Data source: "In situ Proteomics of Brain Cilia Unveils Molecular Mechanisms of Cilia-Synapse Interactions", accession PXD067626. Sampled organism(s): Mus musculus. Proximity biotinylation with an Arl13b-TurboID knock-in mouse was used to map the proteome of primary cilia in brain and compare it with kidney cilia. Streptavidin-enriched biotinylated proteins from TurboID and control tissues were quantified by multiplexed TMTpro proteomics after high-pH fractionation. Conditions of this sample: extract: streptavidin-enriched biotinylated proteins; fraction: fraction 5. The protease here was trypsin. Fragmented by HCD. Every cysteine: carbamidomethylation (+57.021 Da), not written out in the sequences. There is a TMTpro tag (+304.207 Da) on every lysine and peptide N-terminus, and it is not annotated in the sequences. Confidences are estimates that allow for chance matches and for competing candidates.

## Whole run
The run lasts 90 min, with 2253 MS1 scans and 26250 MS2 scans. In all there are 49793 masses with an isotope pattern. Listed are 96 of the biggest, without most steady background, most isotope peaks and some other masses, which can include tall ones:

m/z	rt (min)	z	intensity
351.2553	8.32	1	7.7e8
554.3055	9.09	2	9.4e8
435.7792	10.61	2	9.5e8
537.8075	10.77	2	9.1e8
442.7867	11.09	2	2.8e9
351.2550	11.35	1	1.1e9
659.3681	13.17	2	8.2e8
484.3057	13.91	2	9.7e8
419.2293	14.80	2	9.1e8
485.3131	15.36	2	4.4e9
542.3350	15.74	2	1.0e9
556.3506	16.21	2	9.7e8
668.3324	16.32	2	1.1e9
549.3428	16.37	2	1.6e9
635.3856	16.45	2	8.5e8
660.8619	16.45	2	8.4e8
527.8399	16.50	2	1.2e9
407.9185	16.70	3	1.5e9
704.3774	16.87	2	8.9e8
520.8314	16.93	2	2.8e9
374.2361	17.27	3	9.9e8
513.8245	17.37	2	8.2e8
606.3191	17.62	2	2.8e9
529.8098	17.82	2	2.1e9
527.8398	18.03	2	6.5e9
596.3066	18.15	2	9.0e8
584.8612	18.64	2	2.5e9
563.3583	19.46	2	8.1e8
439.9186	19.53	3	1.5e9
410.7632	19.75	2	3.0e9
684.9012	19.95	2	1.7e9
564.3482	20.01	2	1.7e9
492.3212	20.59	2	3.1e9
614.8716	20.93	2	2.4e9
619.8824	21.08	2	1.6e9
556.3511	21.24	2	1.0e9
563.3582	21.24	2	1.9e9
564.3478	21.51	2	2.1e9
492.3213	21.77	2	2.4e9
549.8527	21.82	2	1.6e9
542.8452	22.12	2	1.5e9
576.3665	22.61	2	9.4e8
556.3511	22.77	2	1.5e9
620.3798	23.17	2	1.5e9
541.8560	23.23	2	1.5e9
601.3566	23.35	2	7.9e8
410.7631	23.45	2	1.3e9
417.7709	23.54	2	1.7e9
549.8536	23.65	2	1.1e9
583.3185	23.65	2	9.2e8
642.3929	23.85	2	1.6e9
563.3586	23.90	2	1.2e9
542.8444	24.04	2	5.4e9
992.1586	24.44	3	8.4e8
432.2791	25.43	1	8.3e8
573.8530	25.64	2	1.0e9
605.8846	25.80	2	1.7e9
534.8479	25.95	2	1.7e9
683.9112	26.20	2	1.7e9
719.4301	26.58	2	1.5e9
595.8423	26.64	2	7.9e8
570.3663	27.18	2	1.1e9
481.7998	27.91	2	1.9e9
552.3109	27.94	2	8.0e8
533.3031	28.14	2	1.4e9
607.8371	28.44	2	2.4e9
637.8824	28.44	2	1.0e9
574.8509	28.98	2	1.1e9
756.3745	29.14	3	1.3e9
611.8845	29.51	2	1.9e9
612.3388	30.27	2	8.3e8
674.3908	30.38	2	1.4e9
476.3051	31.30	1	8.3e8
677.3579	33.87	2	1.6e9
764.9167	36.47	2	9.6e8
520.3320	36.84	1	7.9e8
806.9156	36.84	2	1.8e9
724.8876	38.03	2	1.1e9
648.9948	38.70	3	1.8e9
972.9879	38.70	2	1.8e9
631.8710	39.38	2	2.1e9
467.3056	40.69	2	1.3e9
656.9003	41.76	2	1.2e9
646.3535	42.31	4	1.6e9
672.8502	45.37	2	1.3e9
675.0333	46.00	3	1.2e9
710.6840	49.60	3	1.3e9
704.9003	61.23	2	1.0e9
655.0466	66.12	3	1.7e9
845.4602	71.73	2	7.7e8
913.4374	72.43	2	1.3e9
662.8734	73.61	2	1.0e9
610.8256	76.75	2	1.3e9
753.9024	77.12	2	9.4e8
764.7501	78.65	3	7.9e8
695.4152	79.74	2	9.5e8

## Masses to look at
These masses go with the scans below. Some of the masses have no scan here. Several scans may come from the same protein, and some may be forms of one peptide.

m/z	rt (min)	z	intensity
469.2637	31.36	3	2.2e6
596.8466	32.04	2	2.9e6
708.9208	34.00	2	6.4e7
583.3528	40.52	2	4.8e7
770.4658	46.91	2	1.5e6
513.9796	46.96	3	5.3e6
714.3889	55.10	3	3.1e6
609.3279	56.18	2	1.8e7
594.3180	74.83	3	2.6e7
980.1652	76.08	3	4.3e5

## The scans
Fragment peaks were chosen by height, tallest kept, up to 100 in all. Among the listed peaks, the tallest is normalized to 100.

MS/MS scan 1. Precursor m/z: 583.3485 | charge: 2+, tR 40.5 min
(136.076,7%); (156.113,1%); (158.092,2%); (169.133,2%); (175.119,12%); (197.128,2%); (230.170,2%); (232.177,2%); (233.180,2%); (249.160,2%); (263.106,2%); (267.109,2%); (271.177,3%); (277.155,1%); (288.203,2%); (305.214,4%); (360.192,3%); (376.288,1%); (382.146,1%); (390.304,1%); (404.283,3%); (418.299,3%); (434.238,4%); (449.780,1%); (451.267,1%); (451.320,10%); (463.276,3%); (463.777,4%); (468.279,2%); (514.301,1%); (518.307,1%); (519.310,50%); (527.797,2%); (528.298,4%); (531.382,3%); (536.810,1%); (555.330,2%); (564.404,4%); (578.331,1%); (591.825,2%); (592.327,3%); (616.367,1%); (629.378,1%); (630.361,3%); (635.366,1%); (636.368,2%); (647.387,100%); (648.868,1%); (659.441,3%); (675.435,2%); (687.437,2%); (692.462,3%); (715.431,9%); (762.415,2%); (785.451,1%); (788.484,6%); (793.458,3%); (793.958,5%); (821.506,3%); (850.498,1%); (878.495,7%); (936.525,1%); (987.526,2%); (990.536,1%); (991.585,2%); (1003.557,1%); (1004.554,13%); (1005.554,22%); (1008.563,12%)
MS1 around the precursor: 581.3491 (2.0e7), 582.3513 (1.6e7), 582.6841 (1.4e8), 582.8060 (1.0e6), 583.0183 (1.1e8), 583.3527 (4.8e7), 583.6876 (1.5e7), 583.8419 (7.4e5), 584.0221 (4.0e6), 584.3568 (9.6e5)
Best match: VDPVYIR
Reliability: 0.99
Source protein: Acetyl-CoA carboxylase 1 (Acaca, Q5SWU9)
Fragment ions:
mz,ion
136.076,Y immonium
158.092,y1-NH3
169.133,internal PV-CO
175.119,y1
197.128,internal PV
249.160,internal YI-CO
271.177,y2-NH3
277.155,internal YI
288.203,y2
305.214,whole tag
360.192,internal PVY
376.288,a1
404.283,b1
434.238,y3-NH3
451.267,y3
519.310,b2
616.367,b3
630.361,y5-NH3
647.387,y5
687.437,a4
715.431,b4
762.415,y6
850.498,a5
878.495,b5
991.585,b6

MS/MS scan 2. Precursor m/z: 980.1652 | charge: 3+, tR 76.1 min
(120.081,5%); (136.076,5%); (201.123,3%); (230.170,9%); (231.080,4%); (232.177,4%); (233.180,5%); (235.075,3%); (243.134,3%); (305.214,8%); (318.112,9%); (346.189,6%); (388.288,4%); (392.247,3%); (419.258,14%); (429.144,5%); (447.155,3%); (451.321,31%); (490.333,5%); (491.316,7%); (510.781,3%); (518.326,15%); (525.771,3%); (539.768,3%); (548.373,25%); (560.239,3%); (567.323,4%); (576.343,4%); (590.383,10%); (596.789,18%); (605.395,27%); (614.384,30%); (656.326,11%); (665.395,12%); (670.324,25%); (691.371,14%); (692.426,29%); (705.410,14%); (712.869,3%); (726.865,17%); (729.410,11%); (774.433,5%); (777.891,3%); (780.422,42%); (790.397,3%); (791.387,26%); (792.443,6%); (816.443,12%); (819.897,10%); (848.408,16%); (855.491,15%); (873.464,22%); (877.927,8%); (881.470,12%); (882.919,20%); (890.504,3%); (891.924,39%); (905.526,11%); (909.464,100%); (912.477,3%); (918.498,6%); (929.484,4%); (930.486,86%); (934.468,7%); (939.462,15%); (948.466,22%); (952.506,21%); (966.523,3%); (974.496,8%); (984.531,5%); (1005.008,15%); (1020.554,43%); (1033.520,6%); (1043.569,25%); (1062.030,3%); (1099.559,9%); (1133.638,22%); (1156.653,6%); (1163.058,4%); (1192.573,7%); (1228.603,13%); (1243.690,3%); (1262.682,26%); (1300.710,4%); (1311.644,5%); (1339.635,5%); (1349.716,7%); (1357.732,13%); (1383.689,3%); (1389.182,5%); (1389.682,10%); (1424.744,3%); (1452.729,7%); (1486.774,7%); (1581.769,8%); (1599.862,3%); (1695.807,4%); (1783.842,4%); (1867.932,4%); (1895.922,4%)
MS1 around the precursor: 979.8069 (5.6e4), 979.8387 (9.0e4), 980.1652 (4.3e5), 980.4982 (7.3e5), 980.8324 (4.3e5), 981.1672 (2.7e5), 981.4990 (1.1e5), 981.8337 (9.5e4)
Best match: RDDNICNFLEGGSLIGGSDYK
Reliability: 0.99
Source protein: AP-3 complex subunit sigma-2 (Ap3s2, Q8BSZ2)
Fragment ions:
mz,ion
120.081,F immonium
136.076,Y immonium
201.123,internal SL
243.134,internal LE
305.214,whole tag
346.189,b3++
451.321,y1
539.768,b6++
576.343,b2
596.789,b7++
614.384,y2
670.324,b8++
691.371,b3
726.865,b9++
729.410,y3
791.387,b10++
816.443,y4
819.897,b11++
848.408,b12++
873.464,y5
882.919,b13-H2O++
890.504,a5
891.924,b13++
912.477,y6-H2O
918.498,b5
930.486,y6
939.462,b14-H2O++
948.466,b14++
974.496,precursor-NH3+++
1005.008,b15++
1033.520,b16++
1043.569,y7
1062.030,b17++
1156.653,y8
1163.058,b19++
1192.573,b7
1243.690,y9
1300.710,y10
1311.644,a8
1339.635,b8
1357.732,y11
1452.729,b9
1486.774,y12
1581.769,b10
1599.862,y13
1695.807,b12
1867.932,a14
1895.922,b14

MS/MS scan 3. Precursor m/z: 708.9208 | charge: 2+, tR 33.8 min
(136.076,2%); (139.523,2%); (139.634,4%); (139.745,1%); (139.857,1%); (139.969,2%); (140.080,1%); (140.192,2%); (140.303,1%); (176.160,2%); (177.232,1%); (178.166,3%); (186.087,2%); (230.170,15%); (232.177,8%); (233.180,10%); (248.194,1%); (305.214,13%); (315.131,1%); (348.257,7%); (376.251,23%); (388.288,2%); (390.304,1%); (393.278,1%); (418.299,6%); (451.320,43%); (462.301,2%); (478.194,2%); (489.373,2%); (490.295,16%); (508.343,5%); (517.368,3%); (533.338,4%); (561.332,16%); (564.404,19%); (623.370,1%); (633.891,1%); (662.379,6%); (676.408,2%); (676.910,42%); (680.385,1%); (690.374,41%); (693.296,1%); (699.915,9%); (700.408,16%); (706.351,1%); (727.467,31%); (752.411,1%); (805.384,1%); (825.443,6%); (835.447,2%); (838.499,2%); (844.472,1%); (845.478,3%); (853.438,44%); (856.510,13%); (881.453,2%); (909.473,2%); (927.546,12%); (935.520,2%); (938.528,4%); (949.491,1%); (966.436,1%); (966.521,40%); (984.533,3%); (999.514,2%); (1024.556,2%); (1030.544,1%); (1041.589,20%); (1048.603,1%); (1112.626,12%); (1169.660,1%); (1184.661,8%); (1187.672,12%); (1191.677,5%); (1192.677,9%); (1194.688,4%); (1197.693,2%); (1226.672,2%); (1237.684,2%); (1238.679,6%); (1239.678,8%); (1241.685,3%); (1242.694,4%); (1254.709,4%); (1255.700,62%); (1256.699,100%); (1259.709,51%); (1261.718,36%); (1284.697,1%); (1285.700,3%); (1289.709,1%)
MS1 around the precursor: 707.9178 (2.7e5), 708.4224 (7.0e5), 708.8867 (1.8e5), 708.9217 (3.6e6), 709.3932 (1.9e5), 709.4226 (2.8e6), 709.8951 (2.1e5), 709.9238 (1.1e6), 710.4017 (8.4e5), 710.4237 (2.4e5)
Best match: ANAEYIK
Reliability: 0.99
Source protein: Acetyl-CoA carboxylase 1 (Acaca, Q5SWU9) (or a close relative)
Fragment ions:
mz,ion
136.076,Y immonium
186.087,internal NA
305.214,whole tag
315.131,internal NAE
348.257,a1
376.251,b1
451.320,y1
462.301,a2
478.194,internal NAEY
490.295,b2
533.338,a3
561.332,b3
564.404,y2
662.379,a4
690.374,b4
699.915,precursor-H2O++
700.408,precursor-NH3++
727.467,y3
825.443,a5
838.499,y4-H2O
853.438,b5
856.510,y4
927.546,y5
938.528,a6
949.491,b6-NH3
966.521,b6
1024.556,y6-NH3
1041.589,y6

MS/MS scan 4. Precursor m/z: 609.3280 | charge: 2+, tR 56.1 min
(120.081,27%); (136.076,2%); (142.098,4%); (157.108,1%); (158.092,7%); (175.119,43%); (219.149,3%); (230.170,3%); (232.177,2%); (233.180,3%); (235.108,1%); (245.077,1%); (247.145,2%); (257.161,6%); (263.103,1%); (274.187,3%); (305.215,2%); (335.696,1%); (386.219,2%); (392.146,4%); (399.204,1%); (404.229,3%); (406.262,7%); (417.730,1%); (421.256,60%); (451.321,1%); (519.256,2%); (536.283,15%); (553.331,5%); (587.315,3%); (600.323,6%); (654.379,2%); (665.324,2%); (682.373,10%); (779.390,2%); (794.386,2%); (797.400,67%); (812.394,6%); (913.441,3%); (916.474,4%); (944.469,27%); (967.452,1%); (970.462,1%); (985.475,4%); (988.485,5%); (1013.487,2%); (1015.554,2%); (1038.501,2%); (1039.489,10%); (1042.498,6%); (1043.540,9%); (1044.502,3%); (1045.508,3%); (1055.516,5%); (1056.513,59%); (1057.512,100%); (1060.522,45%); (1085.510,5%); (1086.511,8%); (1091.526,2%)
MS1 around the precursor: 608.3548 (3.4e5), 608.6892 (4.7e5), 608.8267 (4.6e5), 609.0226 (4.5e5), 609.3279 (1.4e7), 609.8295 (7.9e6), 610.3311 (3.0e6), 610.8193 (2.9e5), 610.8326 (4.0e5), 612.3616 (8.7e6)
Best match: TFEDFVR
Reliability: 0.99
Source protein: Acetyl-CoA carboxylase 1 (Acaca, Q5SWU9)
Fragment ions:
mz,ion
120.081,F immonium
157.108,y1-H2O
158.092,y1-NH3
175.119,y1
219.149,internal FV-CO
235.108,internal DF-CO
245.077,internal ED
247.145,internal FV
257.161,y2-NH3
263.103,internal DF
274.187,y2
305.215,whole tag
392.146,internal FED
404.229,y3-NH3
406.262,b1
421.256,y3
519.256,y4-NH3
536.283,y4
553.331,b2
600.323,precursor-H2O++
654.379,a3
665.324,y5
682.373,b3
779.390,b4-H2O
794.386,y6-H2O
797.400,b4
812.394,y6
916.474,a5
944.469,b5
1043.540,b6

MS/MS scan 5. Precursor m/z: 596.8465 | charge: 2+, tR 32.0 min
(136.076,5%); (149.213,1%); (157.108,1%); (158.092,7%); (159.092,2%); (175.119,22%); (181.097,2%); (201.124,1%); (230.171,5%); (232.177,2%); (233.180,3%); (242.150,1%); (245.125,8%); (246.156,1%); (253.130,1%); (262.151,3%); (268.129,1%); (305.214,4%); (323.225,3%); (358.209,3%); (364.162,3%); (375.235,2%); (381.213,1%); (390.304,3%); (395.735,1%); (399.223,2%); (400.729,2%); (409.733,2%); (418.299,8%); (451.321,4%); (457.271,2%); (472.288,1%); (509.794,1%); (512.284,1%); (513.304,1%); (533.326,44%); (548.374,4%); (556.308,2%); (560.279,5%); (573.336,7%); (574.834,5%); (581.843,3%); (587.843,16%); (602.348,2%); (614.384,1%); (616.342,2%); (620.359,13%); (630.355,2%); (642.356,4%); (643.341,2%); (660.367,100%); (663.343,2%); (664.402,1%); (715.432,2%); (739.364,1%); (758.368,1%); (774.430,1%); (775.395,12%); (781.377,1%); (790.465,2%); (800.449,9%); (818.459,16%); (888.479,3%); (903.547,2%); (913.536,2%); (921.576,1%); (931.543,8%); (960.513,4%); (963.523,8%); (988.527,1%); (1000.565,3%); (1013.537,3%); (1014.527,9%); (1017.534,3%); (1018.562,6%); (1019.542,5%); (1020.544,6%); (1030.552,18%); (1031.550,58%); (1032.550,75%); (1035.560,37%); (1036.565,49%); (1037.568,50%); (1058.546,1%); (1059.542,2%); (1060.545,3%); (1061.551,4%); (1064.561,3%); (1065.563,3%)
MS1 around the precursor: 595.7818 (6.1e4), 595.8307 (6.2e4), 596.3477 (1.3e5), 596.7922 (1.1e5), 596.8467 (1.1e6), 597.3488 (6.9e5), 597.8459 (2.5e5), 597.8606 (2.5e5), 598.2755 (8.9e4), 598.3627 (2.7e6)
Best match: LDSPTLSR
Reliability: 0.99
Source protein: Sodium/hydrogen exchanger 1 (Slc9a1, Q61165)
Fragment ions:
mz,ion
157.108,y1-H2O
158.092,y1-NH3
175.119,y1
201.124,internal LS
245.125,y2-NH3
262.151,y2
305.214,whole tag
358.209,y3-NH3
375.235,y3
390.304,a1
399.223,internal SPTL
418.299,b1
533.326,b2
556.308,y5-NH3
573.336,y5
587.843,precursor-H2O++
602.348,b3-H2O
620.359,b3
642.356,y6-H2O
643.341,y6-NH3
660.367,y6
758.368,y7-NH3
775.395,y7
790.465,a5
800.449,b5-H2O
818.459,b5
903.547,a6
913.536,b6-H2O
931.543,b6
1000.565,b7-H2O

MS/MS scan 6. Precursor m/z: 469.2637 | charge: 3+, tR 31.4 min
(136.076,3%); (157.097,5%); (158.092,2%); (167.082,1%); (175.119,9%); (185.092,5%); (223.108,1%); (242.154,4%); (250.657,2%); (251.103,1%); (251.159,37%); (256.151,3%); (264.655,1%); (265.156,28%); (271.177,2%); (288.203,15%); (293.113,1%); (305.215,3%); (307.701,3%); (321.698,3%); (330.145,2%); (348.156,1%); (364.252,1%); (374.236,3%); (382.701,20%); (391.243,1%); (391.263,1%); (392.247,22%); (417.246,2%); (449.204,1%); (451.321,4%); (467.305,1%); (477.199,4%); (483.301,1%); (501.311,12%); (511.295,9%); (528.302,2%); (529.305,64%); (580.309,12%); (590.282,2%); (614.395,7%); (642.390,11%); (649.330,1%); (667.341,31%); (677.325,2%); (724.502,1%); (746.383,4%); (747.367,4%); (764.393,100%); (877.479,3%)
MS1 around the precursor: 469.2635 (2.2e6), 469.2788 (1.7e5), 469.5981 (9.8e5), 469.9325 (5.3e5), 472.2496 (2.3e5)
Best match: SHLPSYELR
Reliability: 0.99
Source protein: Acetyl-CoA carboxylase 1 (Acaca, Q5SWU9) (or a close relative)
Fragment ions:
mz,ion
136.076,Y immonium
157.097,internal PS-CO
158.092,y1-NH3
167.082,internal PS-H2O
175.119,y1
185.092,internal PS
223.108,internal SY-CO
251.103,internal SY
256.151,b2-H2O++
265.156,b2++
271.177,y2-NH3
288.203,y2
293.113,internal YE
305.215,whole tag
321.698,b3++
330.145,internal PSY-H2O
348.156,internal PSY
364.252,a1
382.701,y6++
392.247,b1
417.246,y3
477.199,internal PSYE
501.311,a2
511.295,b2-H2O
529.305,b2
580.309,y4
590.282,internal PSYEL
614.395,a3
642.390,b3
649.330,y5-H2O
667.341,y5
746.383,y6-H2O
747.367,y6-NH3
764.393,y6
877.479,y7

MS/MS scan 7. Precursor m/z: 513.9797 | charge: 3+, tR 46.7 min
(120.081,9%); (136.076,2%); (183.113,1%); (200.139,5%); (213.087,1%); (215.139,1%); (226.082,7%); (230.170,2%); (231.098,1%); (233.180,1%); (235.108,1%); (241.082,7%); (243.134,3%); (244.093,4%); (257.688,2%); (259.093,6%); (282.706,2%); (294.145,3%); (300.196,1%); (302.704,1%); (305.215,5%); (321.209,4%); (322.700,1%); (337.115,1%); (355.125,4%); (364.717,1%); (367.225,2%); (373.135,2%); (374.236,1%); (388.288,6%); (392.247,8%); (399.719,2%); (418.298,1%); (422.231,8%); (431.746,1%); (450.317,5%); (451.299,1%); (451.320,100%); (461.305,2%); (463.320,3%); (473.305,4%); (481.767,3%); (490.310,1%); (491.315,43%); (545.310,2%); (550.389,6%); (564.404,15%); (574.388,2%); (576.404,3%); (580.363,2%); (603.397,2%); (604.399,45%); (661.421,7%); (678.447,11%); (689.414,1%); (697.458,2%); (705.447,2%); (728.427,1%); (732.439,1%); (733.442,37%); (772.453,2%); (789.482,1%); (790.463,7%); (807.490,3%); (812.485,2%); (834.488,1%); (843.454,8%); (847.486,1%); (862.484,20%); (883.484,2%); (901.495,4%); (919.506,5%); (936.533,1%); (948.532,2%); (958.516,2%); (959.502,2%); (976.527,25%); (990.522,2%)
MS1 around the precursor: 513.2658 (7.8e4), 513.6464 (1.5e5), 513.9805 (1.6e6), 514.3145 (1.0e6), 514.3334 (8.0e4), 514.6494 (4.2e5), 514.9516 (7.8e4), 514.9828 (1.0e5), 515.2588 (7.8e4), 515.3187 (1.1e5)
Best match: SVIEENIK
Reliability: 0.99
Source protein: Acetyl-CoA carboxylase 1 (Acaca, Q5SWU9)
Fragment ions:
mz,ion
215.139,internal IE-CO
226.082,internal EN-H2O
231.098,internal EE-CO
241.082,internal EE-H2O
243.134,internal IE
244.093,internal EN
259.093,internal EE
282.706,y2++
305.215,whole tag
355.125,internal EEN-H2O
373.135,internal EEN
392.247,b1
451.320,y1
463.320,a2
473.305,b2-H2O
491.315,b2
564.404,y2
576.404,a3
604.399,b3
661.421,y3-NH3
678.447,y3
705.447,a4
733.442,b4
789.482,y4-H2O
790.463,y4-NH3
807.490,y4
834.488,a5
862.484,b5
919.506,y5-NH3
936.533,y5
948.532,a6
958.516,b6-H2O
959.502,b6-NH3
976.527,b6

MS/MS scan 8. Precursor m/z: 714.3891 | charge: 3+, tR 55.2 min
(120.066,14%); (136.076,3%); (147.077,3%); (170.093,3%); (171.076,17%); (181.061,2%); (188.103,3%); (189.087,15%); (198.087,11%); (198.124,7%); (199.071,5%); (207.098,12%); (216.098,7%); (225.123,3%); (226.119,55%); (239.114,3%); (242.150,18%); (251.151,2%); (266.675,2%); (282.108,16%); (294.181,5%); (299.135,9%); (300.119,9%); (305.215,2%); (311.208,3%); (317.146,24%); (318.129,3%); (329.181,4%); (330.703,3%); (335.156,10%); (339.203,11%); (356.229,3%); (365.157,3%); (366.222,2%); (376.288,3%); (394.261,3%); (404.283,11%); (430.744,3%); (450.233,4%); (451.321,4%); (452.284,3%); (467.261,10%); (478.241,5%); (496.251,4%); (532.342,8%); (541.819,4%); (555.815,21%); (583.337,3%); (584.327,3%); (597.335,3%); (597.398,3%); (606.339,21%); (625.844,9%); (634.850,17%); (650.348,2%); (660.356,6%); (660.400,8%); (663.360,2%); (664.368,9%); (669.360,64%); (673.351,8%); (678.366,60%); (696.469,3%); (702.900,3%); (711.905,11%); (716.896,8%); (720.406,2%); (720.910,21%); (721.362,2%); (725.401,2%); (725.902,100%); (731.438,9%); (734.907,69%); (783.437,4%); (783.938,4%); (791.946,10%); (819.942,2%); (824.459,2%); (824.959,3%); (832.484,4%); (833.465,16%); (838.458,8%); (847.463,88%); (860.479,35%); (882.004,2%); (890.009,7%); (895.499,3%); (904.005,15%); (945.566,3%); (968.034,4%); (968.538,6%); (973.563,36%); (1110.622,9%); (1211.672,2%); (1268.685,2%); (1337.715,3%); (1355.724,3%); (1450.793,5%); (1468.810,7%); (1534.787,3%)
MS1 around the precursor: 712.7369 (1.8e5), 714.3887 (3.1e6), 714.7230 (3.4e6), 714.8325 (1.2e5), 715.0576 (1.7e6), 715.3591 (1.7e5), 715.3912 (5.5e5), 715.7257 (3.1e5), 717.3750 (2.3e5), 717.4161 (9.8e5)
Best match: VQQAELHTGSLPQIQST
Reliability: 0.99
Source protein: Acetyl-CoA carboxylase 1 (Acaca, Q5SWU9)
Fragment ions:
mz,ion
120.066,y1
188.103,internal QS-CO
189.087,y2-H2O
198.087,internal QS-H2O
198.124,internal PQ-CO
207.098,y2
216.098,internal QS
226.119,internal PQ
239.114,internal HT
242.150,internal QI
251.151,internal LH
305.215,whole tag
317.146,y3-H2O
318.129,y3-NH3
329.181,internal IQS
335.156,y3
339.203,internal LPQ
376.288,a1
404.283,b1
452.284,internal LPQI
467.261,internal PQIQ
532.342,b2
555.815,b7++
597.335,b8-H2O++
606.339,b8++
625.844,b9-H2O++
634.850,b9++
660.400,b3
669.360,b10-H2O++
673.351,y6
678.366,b10++
725.902,b11-H2O++
731.438,b4
734.907,b11++
783.437,b12++
783.938,b12++ isotope
832.484,a5
838.458,b13-H2O++
847.463,b13++
860.479,b5
895.499,b14-NH3++
904.005,b14++
945.566,a6
968.034,b15++
968.538,b15++ isotope
973.563,b6
1110.622,b7
1211.672,b8
1268.685,b9
1337.715,b10-H2O
1355.724,b10
1450.793,b11-H2O
1468.810,b11

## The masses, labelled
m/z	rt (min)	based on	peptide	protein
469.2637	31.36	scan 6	SHLPSYELR	Acaca (or a close relative)
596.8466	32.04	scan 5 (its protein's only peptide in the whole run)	LDSPTLSR	Slc9a1 (rests on one peptide)
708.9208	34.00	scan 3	ANAEYIK	Acaca (or a close relative)
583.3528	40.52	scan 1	VDPVYIR	Acaca
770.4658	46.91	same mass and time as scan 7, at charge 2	SVIEENIK	Acaca
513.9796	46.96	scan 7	SVIEENIK	Acaca
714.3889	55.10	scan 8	VQQAELHTGSLPQIQST	Acaca
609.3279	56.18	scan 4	TFEDFVR	Acaca
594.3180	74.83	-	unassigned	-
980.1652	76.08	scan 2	RDDNICNFLEGGSLIGGSDYK	Ap3s2

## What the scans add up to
- Scans 1, 3, 4, 6, 7 and 8: 6 peptides of Acetyl-CoA carboxylase 1 (Acaca, Q5SWU9). These scans cover residues 163-169, 825-841, 1087-1095, 1240-1246, 2139-2145 and 2285-2292 of its 2345 residues. 2 of the peptides could also come from a close relative.